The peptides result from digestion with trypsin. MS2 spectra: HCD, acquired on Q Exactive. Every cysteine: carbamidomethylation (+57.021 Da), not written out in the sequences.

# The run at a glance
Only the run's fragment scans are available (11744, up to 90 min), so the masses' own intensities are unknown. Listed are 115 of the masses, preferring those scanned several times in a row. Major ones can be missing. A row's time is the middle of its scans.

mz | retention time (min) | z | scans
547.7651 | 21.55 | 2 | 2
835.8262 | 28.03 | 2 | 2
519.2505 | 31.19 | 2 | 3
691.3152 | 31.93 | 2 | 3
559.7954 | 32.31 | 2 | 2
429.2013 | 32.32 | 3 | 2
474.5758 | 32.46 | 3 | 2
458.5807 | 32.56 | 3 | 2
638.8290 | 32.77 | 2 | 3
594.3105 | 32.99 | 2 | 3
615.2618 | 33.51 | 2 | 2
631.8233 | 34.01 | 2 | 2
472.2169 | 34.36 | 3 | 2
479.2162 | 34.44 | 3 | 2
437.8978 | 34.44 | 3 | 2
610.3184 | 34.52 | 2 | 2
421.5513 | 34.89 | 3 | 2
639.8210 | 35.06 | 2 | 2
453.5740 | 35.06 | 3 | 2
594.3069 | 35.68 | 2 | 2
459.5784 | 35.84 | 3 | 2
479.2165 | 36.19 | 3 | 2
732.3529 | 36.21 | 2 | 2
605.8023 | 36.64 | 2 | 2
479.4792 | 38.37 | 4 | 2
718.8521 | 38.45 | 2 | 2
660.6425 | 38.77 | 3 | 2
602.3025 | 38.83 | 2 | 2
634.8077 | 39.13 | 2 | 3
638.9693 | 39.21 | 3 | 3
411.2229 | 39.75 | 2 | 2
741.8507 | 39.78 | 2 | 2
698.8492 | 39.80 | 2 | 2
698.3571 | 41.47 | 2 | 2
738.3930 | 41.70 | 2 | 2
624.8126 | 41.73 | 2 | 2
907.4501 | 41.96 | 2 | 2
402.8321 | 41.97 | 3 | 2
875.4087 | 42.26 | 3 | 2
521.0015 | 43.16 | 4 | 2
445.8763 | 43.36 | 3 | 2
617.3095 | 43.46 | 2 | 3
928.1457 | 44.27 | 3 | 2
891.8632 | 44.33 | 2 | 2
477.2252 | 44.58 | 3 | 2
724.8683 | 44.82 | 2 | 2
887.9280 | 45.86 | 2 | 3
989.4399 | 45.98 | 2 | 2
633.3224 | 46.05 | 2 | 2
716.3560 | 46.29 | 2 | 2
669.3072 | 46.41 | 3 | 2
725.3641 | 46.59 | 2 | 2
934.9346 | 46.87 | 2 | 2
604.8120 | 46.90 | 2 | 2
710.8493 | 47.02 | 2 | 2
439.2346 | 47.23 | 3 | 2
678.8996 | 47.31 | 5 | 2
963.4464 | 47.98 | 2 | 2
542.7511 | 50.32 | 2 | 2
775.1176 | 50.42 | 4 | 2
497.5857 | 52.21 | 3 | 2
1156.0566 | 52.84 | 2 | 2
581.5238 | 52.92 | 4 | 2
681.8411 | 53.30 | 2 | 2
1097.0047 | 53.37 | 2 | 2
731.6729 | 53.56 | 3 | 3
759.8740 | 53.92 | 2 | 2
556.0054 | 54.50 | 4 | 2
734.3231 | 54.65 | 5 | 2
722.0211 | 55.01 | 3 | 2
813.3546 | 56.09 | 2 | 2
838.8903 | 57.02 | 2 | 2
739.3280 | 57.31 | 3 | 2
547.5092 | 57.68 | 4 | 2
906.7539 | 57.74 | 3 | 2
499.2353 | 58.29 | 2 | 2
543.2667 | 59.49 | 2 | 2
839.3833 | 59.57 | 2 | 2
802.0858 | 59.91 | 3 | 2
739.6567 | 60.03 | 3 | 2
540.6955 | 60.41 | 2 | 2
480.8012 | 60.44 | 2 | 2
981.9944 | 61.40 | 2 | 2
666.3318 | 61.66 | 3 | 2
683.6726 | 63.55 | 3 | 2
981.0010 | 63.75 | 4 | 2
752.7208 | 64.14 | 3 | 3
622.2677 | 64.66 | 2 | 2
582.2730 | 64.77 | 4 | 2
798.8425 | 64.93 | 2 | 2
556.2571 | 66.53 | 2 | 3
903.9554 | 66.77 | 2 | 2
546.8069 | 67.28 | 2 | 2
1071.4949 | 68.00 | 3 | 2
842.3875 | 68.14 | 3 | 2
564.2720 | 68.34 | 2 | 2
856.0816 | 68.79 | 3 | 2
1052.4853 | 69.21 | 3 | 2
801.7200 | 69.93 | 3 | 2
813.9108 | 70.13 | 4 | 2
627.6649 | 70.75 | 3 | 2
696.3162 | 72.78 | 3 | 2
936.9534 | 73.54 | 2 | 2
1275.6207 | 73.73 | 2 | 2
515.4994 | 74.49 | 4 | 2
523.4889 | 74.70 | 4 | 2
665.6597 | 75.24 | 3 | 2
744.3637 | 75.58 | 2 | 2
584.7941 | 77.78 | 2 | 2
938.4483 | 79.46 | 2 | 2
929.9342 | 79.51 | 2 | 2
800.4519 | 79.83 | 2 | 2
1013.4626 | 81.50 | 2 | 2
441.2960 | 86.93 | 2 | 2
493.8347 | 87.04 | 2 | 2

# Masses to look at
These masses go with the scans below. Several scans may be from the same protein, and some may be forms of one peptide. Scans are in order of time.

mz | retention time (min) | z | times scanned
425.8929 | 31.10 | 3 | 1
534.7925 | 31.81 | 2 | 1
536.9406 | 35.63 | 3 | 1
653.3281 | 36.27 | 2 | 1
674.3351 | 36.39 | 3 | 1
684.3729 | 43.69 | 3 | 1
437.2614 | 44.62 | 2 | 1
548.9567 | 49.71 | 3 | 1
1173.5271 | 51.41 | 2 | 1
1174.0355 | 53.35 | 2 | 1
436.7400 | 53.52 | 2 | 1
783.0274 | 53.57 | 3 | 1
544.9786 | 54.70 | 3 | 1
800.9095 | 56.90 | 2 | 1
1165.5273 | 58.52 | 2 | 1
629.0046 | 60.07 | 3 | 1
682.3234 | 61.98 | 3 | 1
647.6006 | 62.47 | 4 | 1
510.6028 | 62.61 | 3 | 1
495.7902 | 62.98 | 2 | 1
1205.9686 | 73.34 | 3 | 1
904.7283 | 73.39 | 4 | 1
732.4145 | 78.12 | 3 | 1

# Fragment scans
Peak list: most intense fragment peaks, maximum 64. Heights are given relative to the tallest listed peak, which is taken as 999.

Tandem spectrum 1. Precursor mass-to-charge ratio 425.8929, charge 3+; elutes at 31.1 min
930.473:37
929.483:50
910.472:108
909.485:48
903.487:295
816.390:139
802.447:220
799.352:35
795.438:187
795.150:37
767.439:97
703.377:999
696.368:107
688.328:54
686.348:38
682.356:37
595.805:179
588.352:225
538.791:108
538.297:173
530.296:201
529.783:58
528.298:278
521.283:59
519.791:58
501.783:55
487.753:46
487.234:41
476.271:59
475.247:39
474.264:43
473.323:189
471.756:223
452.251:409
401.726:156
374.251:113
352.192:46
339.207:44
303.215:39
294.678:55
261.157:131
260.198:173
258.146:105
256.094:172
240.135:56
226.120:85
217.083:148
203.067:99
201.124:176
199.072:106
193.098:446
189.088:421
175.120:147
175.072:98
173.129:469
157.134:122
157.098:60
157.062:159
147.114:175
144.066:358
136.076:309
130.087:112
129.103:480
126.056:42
Assignment: DTGVTVDDVAKR
Confidence: 90%
Assigned peaks:
129.103: GV-CO internal
157.098: GV internal
173.129: VT-CO internal
175.120: y1
189.088: a2
199.072: b2-H2O
201.124: VT internal
217.083: b2
240.135: TGV-H2O internal
256.094: b3-H2O
258.146: TGV internal
294.678: y5^2+
303.215: y2
352.192: y6^2+
374.251: y3
401.726: y7^2+
452.251: y8^2+
473.323: y4
501.783: y9^2+
530.296: y10^2+
588.352: y5
686.348: y6-NH3
703.377: y6
802.447: y7
903.487: y8

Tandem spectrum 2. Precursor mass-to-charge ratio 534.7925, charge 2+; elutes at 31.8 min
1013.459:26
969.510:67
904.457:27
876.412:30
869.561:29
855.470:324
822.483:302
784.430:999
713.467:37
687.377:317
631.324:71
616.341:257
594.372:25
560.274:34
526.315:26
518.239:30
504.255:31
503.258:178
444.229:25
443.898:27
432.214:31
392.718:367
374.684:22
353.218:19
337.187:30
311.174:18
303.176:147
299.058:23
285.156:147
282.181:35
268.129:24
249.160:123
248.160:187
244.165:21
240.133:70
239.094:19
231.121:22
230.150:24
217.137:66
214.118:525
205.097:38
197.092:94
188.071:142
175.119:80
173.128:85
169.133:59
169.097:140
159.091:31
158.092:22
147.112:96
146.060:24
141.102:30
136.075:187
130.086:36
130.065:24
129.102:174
Assignment: VNAPALAEQR
Confidence: 99%
Assigned peaks:
141.102: AP-CO internal
158.092: y1-NH3
169.097: AP internal
175.119: y1
197.092: b2-NH3
214.118: b2
240.133: APA internal
268.129: b3-NH3
282.181: PAL internal
285.156: b3
303.176: y2
353.218: APAL internal
392.718: y7^2+
503.258: y4
616.341: y5
687.377: y6
784.430: y7
855.470: y8
969.510: y9

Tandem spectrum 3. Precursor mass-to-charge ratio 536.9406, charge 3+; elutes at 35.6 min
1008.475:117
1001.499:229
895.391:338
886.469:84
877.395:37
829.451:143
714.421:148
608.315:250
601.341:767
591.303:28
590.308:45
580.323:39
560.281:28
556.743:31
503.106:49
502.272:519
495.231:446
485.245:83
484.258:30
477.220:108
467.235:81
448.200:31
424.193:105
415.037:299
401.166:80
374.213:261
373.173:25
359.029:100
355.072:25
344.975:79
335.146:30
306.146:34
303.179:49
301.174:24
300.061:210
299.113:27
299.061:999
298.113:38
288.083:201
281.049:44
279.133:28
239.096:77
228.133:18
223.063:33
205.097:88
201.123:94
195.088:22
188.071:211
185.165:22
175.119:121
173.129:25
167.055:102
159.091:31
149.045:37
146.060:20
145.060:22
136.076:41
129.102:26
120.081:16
Assignment: GHSAAAIN[Deamidated]GDIVQAQR
Confidence: 99%
Assigned peaks:
175.119: y1
195.088: b2
228.133: VQ internal
288.083: N[Deamidated]GD internal
301.174: y5^2+
303.179: y2
335.146: b4-H2O
374.213: y3
401.166: IN[Deamidated]GD internal
424.193: b5
448.200: b10^2+
467.235: a6
477.220: b6-H2O
485.245: y4-NH3
495.231: b6
502.272: y4
580.323: a7
590.308: b7-H2O
601.341: y5
608.315: b7
714.421: y6
829.451: y7
886.469: y8
895.391: b10
1001.499: y9
1008.475: b11

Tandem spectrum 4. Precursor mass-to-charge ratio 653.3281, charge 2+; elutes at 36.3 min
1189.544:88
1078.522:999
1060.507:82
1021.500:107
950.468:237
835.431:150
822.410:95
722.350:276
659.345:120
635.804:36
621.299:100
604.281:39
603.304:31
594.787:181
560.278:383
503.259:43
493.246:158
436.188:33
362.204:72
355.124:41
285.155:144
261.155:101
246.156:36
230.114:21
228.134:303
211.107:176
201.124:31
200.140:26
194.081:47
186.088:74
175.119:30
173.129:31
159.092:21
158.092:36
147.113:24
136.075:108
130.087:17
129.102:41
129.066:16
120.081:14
Assignment: VQGADLTQMTNK
Confidence: 99%
Assigned peaks:
129.066: GA internal
129.102: y1-H2O
130.087: y1-NH3
147.113: y1
158.092: QG-CO internal
186.088: QG internal
200.140: a2
211.107: b2-NH3
228.134: b2
230.114: TQ internal
261.155: y2
285.155: b3
362.204: y3
493.246: y4
594.787: y11-H2O^2+
604.281: y5-NH3
621.299: y5
722.350: y6
835.431: y7
950.468: y8
1021.500: y9
1060.507: y10-H2O
1078.522: y10
1189.544: y11-NH3

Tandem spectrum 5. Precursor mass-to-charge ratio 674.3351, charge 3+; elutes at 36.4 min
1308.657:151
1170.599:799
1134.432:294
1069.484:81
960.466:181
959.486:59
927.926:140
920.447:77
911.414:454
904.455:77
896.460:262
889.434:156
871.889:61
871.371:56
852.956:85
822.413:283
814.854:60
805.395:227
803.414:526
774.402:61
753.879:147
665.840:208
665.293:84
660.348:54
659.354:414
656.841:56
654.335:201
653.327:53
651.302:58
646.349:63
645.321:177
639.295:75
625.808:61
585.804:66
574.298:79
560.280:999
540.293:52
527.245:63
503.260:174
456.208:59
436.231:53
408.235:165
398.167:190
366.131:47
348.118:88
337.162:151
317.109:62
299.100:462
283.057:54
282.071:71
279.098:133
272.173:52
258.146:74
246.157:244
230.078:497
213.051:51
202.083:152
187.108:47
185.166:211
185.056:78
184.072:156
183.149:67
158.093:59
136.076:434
Assignment: NDSVVAQHPIADQQEIEK
Confidence: 99%
Assigned peaks:
202.083: a2
213.051: b2-NH3
230.078: b2
258.146: y2-H2O
299.100: b3-H2O
317.109: b3
337.162: AQH internal
398.167: b4-H2O
436.231: VAQH internal
585.804: y10^2+
645.321: y11-H2O^2+
646.349: y5
653.327: PIADQQ internal
654.335: y11^2+
753.879: y13^2+
774.402: y6
803.414: y14^2+
852.956: y15^2+
889.434: y7
896.460: y16^2+
960.466: y8
1170.599: y10

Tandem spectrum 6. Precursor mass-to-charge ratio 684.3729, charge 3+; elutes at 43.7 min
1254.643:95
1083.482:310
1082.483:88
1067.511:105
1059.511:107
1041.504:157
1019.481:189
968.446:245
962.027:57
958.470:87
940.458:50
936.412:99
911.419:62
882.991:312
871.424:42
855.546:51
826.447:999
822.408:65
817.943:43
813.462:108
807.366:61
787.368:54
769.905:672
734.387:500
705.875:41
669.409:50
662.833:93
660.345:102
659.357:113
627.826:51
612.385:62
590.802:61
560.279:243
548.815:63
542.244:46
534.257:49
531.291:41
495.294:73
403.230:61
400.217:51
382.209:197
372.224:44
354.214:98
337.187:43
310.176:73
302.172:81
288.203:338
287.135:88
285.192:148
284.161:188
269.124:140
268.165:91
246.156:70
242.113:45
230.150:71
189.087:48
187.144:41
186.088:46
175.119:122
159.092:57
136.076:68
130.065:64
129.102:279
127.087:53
Assignment: GAGTILAGRPGSAEGSGPVAVAR
Confidence: 99%
Assigned peaks:
175.119: y1
186.088: b3
242.113: PGS internal
246.156: y2
268.165: PVA internal
269.124: b4-H2O
287.135: b4
372.224: a5
382.209: b5-H2O
400.217: b5
495.294: b6-H2O
612.385: y6
627.826: y14^2+
669.409: y7
705.875: y15^2+
734.387: y16^2+
769.905: y17^2+
813.462: y9
826.447: y18^2+
882.991: y19^2+
962.027: y21^2+
1254.643: y14

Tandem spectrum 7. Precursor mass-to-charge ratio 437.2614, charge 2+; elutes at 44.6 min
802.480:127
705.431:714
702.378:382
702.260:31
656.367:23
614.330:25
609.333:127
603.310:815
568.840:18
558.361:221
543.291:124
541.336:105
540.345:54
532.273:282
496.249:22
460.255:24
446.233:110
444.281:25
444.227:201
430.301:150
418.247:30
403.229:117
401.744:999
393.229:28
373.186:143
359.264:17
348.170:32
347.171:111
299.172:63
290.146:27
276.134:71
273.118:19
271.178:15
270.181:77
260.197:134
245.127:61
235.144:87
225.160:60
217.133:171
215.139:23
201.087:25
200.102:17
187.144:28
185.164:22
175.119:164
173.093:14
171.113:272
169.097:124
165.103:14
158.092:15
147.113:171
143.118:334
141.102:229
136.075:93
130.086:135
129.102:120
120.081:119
Assignment: APFQAVIK
Confidence: 99%
Assigned peaks:
120.081: imm(F)
129.102: y1-H2O
130.086: y1-NH3
141.102: a2
143.118: AV-CO internal
147.113: y1
169.097: b2
171.113: AV internal
200.102: QA internal
217.133: PF-CO internal
245.127: PF internal
260.197: y2
276.134: FQ internal
299.172: QAV internal
347.171: FQA internal
359.264: y3
373.186: PFQ internal
393.229: y7-NH3^2+
401.744: y7^2+
430.301: y4
444.227: b4
541.336: y5-NH3
543.291: PFQAV internal
558.361: y5
614.330: b6
705.431: y6
802.480: y7

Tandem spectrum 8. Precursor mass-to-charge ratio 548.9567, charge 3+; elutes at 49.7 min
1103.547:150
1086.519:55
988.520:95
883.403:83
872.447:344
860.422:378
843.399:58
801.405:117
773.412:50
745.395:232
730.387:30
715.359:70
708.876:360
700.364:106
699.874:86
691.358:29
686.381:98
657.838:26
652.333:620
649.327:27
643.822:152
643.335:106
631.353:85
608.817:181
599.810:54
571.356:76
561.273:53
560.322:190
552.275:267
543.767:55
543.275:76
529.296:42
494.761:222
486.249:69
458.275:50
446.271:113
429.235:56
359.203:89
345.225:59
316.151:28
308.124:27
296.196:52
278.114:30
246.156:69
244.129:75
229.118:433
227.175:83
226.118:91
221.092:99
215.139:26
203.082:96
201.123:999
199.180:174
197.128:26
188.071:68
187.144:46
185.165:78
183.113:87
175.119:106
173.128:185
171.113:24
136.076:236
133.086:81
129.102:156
Assignment: DLLSLDKDNANTVAR
Confidence: 99%
Assigned peaks:
171.113: VA internal
175.119: y1
199.180: LL-CO internal
201.123: a2
227.175: LL internal
229.118: b2
244.129: DK internal
246.156: y2
316.151: SLD internal
345.225: y3
429.235: b4
446.271: y4
486.249: y9-NH3^2+
494.761: y9^2+
543.275: b10^2+
543.767: y10-NH3^2+
552.275: y10^2+
560.322: y5
599.810: y11-H2O^2+
608.817: y11^2+
631.353: y6
643.335: y12-H2O^2+
643.822: y12-NH3^2+
652.333: y12^2+
691.358: b13-H2O^2+
699.874: y13-H2O^2+
700.364: b13^2+
708.876: y13^2+
745.395: y7
843.399: y8-NH3
860.422: y8
988.520: y9
1086.519: y10-NH3
1103.547: y10

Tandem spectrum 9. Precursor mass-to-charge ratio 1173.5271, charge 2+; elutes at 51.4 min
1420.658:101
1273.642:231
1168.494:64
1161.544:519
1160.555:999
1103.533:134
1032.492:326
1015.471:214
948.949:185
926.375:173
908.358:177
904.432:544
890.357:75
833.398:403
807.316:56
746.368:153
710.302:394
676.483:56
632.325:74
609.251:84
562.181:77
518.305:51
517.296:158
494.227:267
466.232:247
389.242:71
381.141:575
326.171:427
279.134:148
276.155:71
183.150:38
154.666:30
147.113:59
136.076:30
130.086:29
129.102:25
Assignment: [Gln->pyro-Glu]-QGDPLDTDTM[Oxidation]IGAQASNDQLEK
Confidence: 98%
Assigned peaks:
129.102: y1-H2O
130.086: y1-NH3
147.113: y1
276.155: y2
326.171: DPL internal
381.141: b4
389.242: y3
466.232: a5
494.227: b5
517.296: y4
609.251: b6
632.325: y5
710.302: b7
746.368: y6
807.316: b8-H2O
833.398: y7
904.432: y8
908.358: b9-H2O
926.375: b9
1015.471: y9-NH3
1032.492: y9
1103.533: y10
1160.555: y11
1168.494: b11-H2O
1273.642: y12
1420.658: y13

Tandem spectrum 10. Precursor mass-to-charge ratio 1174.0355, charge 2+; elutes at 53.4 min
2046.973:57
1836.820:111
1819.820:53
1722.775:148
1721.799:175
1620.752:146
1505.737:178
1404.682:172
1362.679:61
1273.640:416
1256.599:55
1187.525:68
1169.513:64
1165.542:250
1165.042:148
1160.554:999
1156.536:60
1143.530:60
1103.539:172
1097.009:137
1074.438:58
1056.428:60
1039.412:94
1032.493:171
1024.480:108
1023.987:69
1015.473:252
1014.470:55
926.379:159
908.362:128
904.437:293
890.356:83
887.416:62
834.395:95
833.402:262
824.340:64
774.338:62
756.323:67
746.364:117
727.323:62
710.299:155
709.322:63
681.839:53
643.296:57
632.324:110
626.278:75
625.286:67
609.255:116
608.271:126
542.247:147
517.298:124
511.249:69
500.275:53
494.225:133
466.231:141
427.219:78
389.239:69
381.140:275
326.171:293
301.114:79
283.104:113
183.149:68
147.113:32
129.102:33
Relative to scan 9, this peptide measures about 1.02 Da heavier. The peaks in common include scan 9's y5, y6, y7, y8, y9, y10, y11 and y12.
Assignment: QGDPLDTDTMIGAQASNDQLEK
Confidence: 99%
Assigned peaks:
129.102: y1-H2O
147.113: y1
283.104: b3-H2O
301.114: b3
326.171: DPL internal
381.140: b4-NH3
389.239: y3
427.219: PLDT internal
494.225: b5-NH3
500.275: y4-NH3
511.249: b5
517.298: y4
542.247: PLDTD internal
608.271: b6-H2O
609.255: b6-NH3
626.278: b6
632.324: y5
643.296: PLDTDT internal
709.322: b7-H2O
710.299: b7-NH3
727.323: b7
746.364: y6
824.340: b8-H2O
833.402: y7
887.416: y8-NH3
904.437: y8
926.379: b9-NH3
1015.473: y9-NH3
1023.987: y19^2+
1024.480: y19^2+ M+1
1032.493: y9
1056.428: b10-H2O
1074.438: b10
1103.539: y10
1143.530: y11-NH3
1160.554: y11
1165.042: precursor-H2O^2+
1165.542: precursor-H2O^2+ M+1
1169.513: b11-H2O
1187.525: b11
1256.599: y12-NH3
1273.640: y12
1404.682: y13
1505.737: y14
1620.752: y15
1721.799: y16
1819.820: y17-NH3
1836.820: y17
2046.973: y19

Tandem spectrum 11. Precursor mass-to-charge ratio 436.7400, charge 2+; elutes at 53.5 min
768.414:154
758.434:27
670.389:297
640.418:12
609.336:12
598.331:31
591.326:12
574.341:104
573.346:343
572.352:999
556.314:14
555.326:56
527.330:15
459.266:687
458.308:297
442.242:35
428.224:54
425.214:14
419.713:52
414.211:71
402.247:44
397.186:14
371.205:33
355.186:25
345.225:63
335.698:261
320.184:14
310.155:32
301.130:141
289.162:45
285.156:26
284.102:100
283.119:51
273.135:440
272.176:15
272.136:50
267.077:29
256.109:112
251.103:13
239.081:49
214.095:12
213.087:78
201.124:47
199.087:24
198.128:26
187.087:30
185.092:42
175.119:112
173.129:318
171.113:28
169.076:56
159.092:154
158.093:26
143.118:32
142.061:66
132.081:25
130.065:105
Assignment: NWLGLNR
Confidence: 99%
Assigned peaks:
143.118: LG-CO internal
158.093: y1-NH3
159.092: imm(W)
171.113: LG internal
175.119: y1
272.136: y2-NH3
273.135: a2
283.119: b2-H2O
284.102: b2-NH3
285.156: GLN internal
289.162: y2
301.130: b2
371.205: y6-NH3^2+
397.186: b3-NH3
402.247: y3
414.211: b3
428.224: precursor-NH3^2+
442.242: y4-NH3
459.266: y4
555.326: y5-NH3
572.352: y5
758.434: y6

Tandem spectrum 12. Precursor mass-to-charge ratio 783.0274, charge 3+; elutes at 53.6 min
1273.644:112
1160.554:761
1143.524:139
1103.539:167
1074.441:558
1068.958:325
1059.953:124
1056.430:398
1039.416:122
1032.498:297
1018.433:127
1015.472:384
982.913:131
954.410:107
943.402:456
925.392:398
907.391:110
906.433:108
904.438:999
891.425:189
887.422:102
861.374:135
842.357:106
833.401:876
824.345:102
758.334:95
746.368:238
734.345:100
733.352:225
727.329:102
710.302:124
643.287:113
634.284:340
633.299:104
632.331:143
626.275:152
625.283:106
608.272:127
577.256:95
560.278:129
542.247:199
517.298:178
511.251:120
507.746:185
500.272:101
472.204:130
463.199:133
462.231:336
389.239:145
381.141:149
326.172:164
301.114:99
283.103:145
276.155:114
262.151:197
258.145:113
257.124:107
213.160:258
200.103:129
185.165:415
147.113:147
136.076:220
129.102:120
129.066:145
Same neutral mass as scan 10, at another charge and at about the same time. Recurring here: scan 10's y5, y6, y7, y8, y9, y10, y11 and y12.
Assignment: QGDPLDTDTMIGAQASNDQLEK
Confidence: 99%
Assigned peaks:
129.066: GA internal
129.102: y1-H2O
147.113: y1
200.103: AQ internal
257.124: GAQ internal
258.145: y2-H2O
276.155: y2
283.103: b3-H2O
301.114: b3
326.172: DPL internal
381.141: b4-NH3
389.239: y3
500.272: y4-NH3
507.746: y9-H2O^2+
511.251: b5
517.298: y4
542.247: PLDTD internal
608.272: b6-H2O
626.275: b6
632.331: y5
710.302: b7-NH3
727.329: b7
746.368: y6
824.345: b8-H2O
833.401: y7
842.357: b8
904.438: y8
925.392: b9-H2O
943.402: b9
1015.472: y9-NH3
1032.498: y9
1056.430: b10-H2O
1074.441: b10
1103.539: y10
1143.524: y11-NH3
1160.554: y11
1273.644: y12

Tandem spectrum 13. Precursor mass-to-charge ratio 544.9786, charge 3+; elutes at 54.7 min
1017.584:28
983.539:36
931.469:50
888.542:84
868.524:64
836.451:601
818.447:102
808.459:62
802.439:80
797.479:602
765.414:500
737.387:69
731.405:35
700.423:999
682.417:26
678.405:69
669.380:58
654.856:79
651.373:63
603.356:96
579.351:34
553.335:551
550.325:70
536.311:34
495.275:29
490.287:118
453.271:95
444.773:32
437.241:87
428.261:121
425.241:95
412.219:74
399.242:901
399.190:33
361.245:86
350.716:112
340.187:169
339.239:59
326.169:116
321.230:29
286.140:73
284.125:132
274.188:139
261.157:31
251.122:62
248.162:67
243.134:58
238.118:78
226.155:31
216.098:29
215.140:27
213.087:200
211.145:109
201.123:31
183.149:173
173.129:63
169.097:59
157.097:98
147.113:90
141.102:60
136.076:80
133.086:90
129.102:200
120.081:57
Assignment: KPIDVPDAPPIELTK
Confidence: 99%
Assigned peaks:
129.102: y1-H2O
141.102: AP-CO internal
147.113: y1
169.097: AP internal
183.149: PI-CO internal
211.145: PI internal
213.087: PD internal
215.140: LT internal
226.155: b2
243.134: IE internal
248.162: y2
284.125: PDA internal
321.230: b3-H2O
326.169: PID internal
339.239: b3
340.187: PIE internal
350.716: y6^2+
361.245: y3
399.242: y7^2+
425.241: PIDV internal
437.241: b4-NH3
453.271: PIEL internal
490.287: y4
536.311: b5-NH3
550.325: PPIEL internal
553.335: b5
651.373: PPIELT internal
682.417: y6-H2O
700.423: y6
765.414: b7
797.479: y7
808.459: a8
818.447: b8-H2O
836.451: b8
983.539: y9

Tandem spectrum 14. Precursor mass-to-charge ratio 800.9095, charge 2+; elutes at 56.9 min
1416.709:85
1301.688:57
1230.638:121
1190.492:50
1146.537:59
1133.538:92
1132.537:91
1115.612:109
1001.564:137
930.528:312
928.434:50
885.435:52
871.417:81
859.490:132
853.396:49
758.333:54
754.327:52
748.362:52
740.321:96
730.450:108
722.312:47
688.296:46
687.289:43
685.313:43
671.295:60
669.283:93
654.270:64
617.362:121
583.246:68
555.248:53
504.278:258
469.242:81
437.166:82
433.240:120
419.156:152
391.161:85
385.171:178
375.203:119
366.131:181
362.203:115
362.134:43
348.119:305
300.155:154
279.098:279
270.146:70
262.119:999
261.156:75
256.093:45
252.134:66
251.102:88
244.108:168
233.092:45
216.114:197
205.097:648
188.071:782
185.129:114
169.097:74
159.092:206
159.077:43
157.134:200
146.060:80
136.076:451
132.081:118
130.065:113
Assignment: ALDADNAAELIAATNK
Confidence: 99%
Assigned peaks:
157.134: a2
185.129: b2
261.156: y2
300.155: b3
362.203: y3
433.240: y4
504.278: y5
617.362: y6
654.270: b7-NH3
671.295: b7
730.450: y7
859.490: y8
930.528: y9
1001.564: y10
1115.612: y11
1230.638: y12
1416.709: y14

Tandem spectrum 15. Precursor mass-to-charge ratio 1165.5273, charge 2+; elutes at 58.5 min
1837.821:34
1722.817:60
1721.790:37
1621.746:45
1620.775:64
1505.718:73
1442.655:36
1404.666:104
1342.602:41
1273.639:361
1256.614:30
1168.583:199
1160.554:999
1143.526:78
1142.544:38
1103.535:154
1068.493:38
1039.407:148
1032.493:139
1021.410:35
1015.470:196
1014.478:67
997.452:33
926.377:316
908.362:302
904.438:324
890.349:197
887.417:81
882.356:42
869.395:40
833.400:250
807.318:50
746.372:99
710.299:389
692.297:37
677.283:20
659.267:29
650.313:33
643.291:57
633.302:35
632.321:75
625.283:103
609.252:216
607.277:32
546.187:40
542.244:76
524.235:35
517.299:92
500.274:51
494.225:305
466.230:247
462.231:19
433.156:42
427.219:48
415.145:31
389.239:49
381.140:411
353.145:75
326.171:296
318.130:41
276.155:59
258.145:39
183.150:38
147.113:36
Against scan 9, the neutral mass is about 16.00 Da lighter. The peaks in common include scan 9's y5, y6, y7, y8, y9, y10, y11 and y12. Shifted by that mass: that scan's y13 to 1404.666.
Assignment: [Gln->pyro-Glu]-QGDPLDTDTMIGAQASNDQLEK
Confidence: 98%
Assigned peaks:
147.113: y1
258.145: y2-H2O
276.155: y2
318.130: TDT internal
326.171: DPL internal
353.145: a4
381.140: b4
389.239: y3
427.219: PLDT internal
433.156: DTDT internal
466.230: a5
494.225: b5
500.274: y4-NH3
517.299: y4
542.244: PLDTD internal
609.252: b6
632.321: y5
643.291: PLDTDT internal
692.297: b7-H2O
710.299: b7
746.372: y6
807.318: b8-H2O
833.400: y7
887.417: y8-NH3
904.438: y8
908.362: b9-H2O
926.377: b9
1014.478: y9-H2O
1015.470: y9-NH3
1032.493: y9
1039.407: b10-H2O
1103.535: y10
1142.544: y11-H2O
1143.526: y11-NH3
1160.554: y11
1256.614: y12-NH3
1273.639: y12
1404.666: y13
1505.718: y14
1721.790: y16

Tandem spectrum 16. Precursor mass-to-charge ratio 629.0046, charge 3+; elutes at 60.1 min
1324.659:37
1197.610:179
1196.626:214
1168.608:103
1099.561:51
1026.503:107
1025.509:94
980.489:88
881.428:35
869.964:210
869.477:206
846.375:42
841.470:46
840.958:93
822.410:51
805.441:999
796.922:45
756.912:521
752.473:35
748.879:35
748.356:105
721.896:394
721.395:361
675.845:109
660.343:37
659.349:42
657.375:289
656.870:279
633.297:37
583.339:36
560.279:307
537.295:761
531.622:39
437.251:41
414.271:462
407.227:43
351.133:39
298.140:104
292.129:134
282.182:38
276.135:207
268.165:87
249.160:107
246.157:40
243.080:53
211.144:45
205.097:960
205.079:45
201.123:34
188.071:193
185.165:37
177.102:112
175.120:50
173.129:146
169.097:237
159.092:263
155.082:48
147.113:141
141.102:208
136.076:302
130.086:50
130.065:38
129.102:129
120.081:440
Assignment: FGAPAEFQERPAGLPGLK
Confidence: 99%
Assigned peaks:
120.081: imm(F)
129.102: y1-H2O
130.086: y1-NH3
141.102: AP-CO internal
147.113: y1
155.082: PG internal
169.097: AP internal
177.102: a2
205.097: b2
211.144: LP internal
268.165: GLP internal
276.135: b3
298.140: PAE internal
414.271: y4
537.295: y15^3+
583.339: y11^2+
656.870: y12^2+
657.375: y12^2+ M+1
721.395: y13^2+
721.896: y13^2+ M+1
752.473: y8
756.912: y14^2+
796.922: y15-NH3^2+
805.441: y15^2+
840.958: y16^2+
869.477: y17^2+

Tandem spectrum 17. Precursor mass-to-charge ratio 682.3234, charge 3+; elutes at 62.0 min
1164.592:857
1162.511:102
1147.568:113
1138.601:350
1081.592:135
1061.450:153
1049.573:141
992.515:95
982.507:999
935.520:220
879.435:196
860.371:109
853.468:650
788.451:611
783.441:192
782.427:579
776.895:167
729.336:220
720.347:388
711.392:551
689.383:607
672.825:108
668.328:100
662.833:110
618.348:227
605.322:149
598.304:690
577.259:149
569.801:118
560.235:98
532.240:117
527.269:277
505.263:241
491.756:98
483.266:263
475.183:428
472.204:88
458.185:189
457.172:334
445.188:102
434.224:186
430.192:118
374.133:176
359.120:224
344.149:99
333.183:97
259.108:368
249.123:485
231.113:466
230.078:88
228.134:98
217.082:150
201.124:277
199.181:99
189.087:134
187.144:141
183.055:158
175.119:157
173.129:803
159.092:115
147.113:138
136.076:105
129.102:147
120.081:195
Assignment: EFDTLDDAGVEAALANTHR
Confidence: 99%
Assigned peaks:
120.081: imm(F)
175.119: y1
189.087: DT-CO internal
217.082: DT internal
228.134: AGV internal
249.123: a2
259.108: b2-H2O
344.149: LDD internal
359.120: DDAG internal
374.133: b3-H2O
475.183: b4-H2O
491.756: y9^2+
527.269: y4
569.801: y11^2+
598.304: y5
605.322: y12^2+
662.833: y13^2+
711.392: y6
720.347: y14^2+
776.895: y15^2+
782.427: y7
853.468: y8
982.507: y9
1081.592: y10
1138.601: y11

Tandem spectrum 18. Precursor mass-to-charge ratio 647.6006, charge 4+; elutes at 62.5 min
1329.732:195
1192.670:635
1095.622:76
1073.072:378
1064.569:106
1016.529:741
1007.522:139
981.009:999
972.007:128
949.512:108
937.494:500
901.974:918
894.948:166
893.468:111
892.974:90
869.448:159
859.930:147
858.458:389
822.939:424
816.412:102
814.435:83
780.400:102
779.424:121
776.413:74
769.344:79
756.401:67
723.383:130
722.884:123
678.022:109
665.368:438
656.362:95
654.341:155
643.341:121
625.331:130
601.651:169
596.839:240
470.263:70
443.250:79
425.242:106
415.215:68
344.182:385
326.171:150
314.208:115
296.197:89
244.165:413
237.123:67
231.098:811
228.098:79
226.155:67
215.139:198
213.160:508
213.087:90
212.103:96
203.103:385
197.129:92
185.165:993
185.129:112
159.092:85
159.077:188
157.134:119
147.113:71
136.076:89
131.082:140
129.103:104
Assignment: VLTELASASASLDHPLLNERPEPK
Confidence: 99%
Assigned peaks:
129.103: y1-H2O
131.082: AS-CO internal
147.113: y1
157.134: LA-CO internal
159.077: AS internal
185.129: LA internal
185.165: a2
197.129: LT-H2O internal
203.103: TE-CO internal
213.087: TE-H2O internal
213.160: b2
215.139: LT internal
226.155: y2-H2O
231.098: TE internal
244.165: y2
296.197: b3-H2O
314.208: b3
326.171: LTE-H2O internal
344.182: LTE internal
425.242: b4-H2O
443.250: b4
470.263: y4
596.839: y10^2+
601.651: y16^3+
625.331: y17^3+
643.341: precursor-NH3^4+
654.341: y18^3+
656.362: y11-H2O^2+
665.368: y11^2+
678.022: y19^3+
722.884: y12^2+
723.383: y12^2+ M+1
779.424: y13^2+
814.435: b23^3+
822.939: y14^2+
858.458: y15^2+
869.448: y7
892.974: y16-H2O^2+
893.468: y16-NH3^2+
901.974: y16^2+
937.494: y17^2+
972.007: y18-H2O^2+
981.009: y18^2+
1007.522: y19-H2O^2+
1016.529: y19^2+
1073.072: y20^2+
1095.622: y9
1192.670: y10
1329.732: y11

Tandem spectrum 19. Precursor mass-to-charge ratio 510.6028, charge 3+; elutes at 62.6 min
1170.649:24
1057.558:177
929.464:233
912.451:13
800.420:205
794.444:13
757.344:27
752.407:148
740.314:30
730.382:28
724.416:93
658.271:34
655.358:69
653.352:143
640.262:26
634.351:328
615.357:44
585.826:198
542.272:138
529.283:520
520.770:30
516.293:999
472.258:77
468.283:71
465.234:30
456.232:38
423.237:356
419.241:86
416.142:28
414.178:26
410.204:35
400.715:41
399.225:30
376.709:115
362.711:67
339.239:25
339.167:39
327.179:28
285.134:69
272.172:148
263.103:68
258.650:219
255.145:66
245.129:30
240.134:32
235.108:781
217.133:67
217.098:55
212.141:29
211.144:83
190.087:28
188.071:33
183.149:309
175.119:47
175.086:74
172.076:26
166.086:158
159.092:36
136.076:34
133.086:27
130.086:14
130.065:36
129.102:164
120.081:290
Assignment: DFPIKEFHPFPR
Confidence: 99%
Assigned peaks:
120.081: imm(F)
175.119: y1
183.149: PI-CO internal
211.144: PI internal
217.133: FP-CO internal
235.108: a2
245.129: FP internal
255.145: y2-NH3
258.650: y4^2+
263.103: b2
272.172: y2
285.134: FH internal
327.179: y5^2+
339.239: PIK internal
400.715: y6^2+
414.178: EFH internal
419.241: y3
423.237: y10^3+
456.232: y7-H2O^2+
465.234: y7^2+
468.283: PIKE internal
472.258: y11^3+
516.293: y4
520.770: y8-NH3^2+
529.283: y8^2+
542.272: KEFH internal
585.826: y9^2+
634.351: y10^2+
653.352: y5
730.382: b6
752.407: PIKEFH internal
800.420: y6
929.464: y7
1057.558: y8
1170.649: y9

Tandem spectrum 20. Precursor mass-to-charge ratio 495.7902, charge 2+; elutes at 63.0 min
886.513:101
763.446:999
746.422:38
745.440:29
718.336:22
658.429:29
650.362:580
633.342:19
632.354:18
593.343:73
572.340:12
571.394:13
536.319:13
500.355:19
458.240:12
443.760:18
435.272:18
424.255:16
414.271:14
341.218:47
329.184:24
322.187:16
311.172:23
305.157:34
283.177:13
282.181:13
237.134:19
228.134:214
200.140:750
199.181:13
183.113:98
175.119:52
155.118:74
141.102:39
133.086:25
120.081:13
Assignment: NILGGTIFR
Confidence: 99%
Assigned peaks:
120.081: imm(F)
175.119: y1
200.140: a2
228.134: b2
305.157: y2-NH3
322.187: y2
329.184: LGGT internal
341.218: b3
435.272: y3
536.319: y4
593.343: y5
632.354: y6-H2O
633.342: y6-NH3
650.362: y6
745.440: y7-H2O
746.422: y7-NH3
763.446: y7

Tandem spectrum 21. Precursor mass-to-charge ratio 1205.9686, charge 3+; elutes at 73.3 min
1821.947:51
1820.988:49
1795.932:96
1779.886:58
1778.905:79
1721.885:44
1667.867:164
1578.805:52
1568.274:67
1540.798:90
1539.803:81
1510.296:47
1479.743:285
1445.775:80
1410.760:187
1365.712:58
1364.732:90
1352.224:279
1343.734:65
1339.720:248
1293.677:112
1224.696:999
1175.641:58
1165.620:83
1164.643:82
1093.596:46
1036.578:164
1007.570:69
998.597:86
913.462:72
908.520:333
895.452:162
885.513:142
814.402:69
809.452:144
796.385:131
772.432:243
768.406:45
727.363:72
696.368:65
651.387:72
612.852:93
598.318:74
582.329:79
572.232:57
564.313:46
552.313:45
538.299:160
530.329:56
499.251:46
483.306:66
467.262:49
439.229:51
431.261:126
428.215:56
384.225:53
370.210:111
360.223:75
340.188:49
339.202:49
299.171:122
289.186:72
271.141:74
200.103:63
Assignment: VAQALDESVPAADKVNLVQGAEADPELINQVAAAAK
Confidence: 99%
Assigned peaks:
200.103: AQ internal
271.141: AQA internal
289.186: y3
299.171: b3
339.202: VPAA internal
340.188: PEL internal
360.223: y4
370.210: b4
384.225: AQAL internal
428.215: QALD internal
431.261: y5
530.329: y6
582.329: PAADKV internal
598.318: b6
612.852: y12^2+
727.363: b7
772.432: y8
796.385: b8-H2O
814.402: b8
885.513: y9
895.452: b9-H2O
913.462: b9
998.597: y10
1224.696: y12
1339.720: y13
1352.224: y27^2+
1410.760: y14
1479.743: b29^2+
1539.803: y15
1540.798: y15 M+1
1667.867: y17
1721.885: b17
1778.905: y18-NH3
1795.932: y18
1820.988: b18

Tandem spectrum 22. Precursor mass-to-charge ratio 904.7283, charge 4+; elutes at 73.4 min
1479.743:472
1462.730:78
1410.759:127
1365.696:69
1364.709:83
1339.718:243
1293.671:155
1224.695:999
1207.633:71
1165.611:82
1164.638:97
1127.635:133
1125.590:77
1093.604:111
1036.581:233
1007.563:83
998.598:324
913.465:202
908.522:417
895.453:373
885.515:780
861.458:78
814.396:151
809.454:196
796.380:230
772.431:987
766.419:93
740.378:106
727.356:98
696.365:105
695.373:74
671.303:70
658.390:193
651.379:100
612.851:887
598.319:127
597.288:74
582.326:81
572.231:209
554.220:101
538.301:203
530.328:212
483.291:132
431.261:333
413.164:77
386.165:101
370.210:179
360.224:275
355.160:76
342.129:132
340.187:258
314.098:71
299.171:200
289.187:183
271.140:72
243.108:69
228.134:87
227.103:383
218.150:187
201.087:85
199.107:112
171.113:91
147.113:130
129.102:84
Same neutral mass as scan 21, in a different charge state and at about the same time. Recurring here: that scan's y6, y8, y9, y10, y12, y12^2+, y13 and y14.
Assignment: VAQALDESVPAADKVNLVQGAEADPELINQVAAAAK
Confidence: 99%
Assigned peaks:
129.102: y1-H2O
147.113: y1
171.113: b2
199.107: PE-CO internal
201.087: AE internal
218.150: y2
227.103: PE internal
228.134: NL internal
243.108: NQ internal
271.140: AQA internal
289.187: y3
299.171: b3
340.187: PEL internal
342.129: DPE internal
355.160: PAAD internal
360.224: y4
370.210: b4
386.165: QGAE internal
413.164: EADP internal
431.261: y5
483.291: b5
530.328: y6
582.326: PAADKV internal
598.319: b6
612.851: y12^2+
658.390: y7
695.373: PELINQ internal
727.356: b7
772.431: y8
796.380: b8-H2O
814.396: b8
861.458: b17^2+
885.515: y9
895.453: b9-H2O
913.465: b9
998.598: y10
1127.635: y11
1224.695: y12
1339.718: y13
1410.759: y14
1479.743: b29^2+

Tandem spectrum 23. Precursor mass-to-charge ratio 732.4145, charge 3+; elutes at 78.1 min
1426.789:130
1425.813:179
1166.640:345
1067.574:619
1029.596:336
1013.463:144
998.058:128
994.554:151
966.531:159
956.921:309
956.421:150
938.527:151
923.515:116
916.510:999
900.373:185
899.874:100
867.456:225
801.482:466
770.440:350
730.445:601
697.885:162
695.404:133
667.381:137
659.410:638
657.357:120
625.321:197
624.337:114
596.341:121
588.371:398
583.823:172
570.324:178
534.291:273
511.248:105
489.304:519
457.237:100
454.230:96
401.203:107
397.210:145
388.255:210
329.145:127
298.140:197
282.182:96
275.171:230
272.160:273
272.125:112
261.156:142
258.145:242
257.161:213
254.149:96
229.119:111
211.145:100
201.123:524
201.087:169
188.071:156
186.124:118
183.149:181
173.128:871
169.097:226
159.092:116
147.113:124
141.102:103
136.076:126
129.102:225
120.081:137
Assignment: SIAEAGKLPAEVLDAAAVTIQK
Confidence: 99%
Assigned peaks:
129.102: y1-H2O
141.102: PA-CO internal
147.113: y1
169.097: PA internal
173.128: a2
183.149: LP-CO internal
186.124: GK internal
201.087: AE internal
201.123: b2
211.145: LP internal
229.119: EV internal
254.149: b3-H2O
257.161: y2-H2O
258.145: y2-NH3
272.125: AEA internal
272.160: b3
275.171: y2
282.182: LPA internal
298.140: PAE internal
329.145: AEAG internal
388.255: y3
397.210: PAEV internal
401.203: b4
454.230: b5-H2O
489.304: y4
511.248: b6-H2O
534.291: b11^2+
583.823: b12^2+
588.371: y5
625.321: PAEVLD internal
657.357: b7
659.410: y6
697.885: b14^2+
730.445: y7
770.440: b8
801.482: y8
916.510: y9
938.527: b10
998.058: y20^2+
1029.596: y10
1067.574: b11
1166.640: b12

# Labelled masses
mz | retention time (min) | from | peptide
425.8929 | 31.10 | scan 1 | DTGVTVDDVAKR
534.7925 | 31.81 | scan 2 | VNAPALAEQR
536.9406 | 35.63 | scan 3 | GHSAAAIN[Deamidated]GDIVQAQR
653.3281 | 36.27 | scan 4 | VQGADLTQMTNK
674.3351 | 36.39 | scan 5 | NDSVVAQHPIADQQEIEK
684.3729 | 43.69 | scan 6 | GAGTILAGRPGSAEGSGPVAVAR
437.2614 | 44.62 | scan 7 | APFQAVIK
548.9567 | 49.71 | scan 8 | DLLSLDKDNANTVAR
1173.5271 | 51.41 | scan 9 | [Gln->pyro-Glu]-QGDPLDTDTM[Oxidation]IGAQASNDQLEK
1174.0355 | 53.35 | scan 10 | QGDPLDTDTMIGAQASNDQLEK
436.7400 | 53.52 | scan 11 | NWLGLNR
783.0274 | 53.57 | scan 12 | QGDPLDTDTMIGAQASNDQLEK
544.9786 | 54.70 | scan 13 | KPIDVPDAPPIELTK
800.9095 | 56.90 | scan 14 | ALDADNAAELIAATNK
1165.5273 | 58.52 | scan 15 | [Gln->pyro-Glu]-QGDPLDTDTMIGAQASNDQLEK
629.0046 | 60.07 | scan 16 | FGAPAEFQERPAGLPGLK
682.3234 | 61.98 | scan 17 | EFDTLDDAGVEAALANTHR
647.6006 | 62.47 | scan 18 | VLTELASASASLDHPLLNERPEPK
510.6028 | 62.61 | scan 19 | DFPIKEFHPFPR
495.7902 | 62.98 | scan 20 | NILGGTIFR
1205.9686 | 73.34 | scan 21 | VAQALDESVPAADKVNLVQGAEADPELINQVAAAAK
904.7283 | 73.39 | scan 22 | VAQALDESVPAADKVNLVQGAEADPELINQVAAAAK
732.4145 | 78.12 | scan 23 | SIAEAGKLPAEVLDAAAVTIQK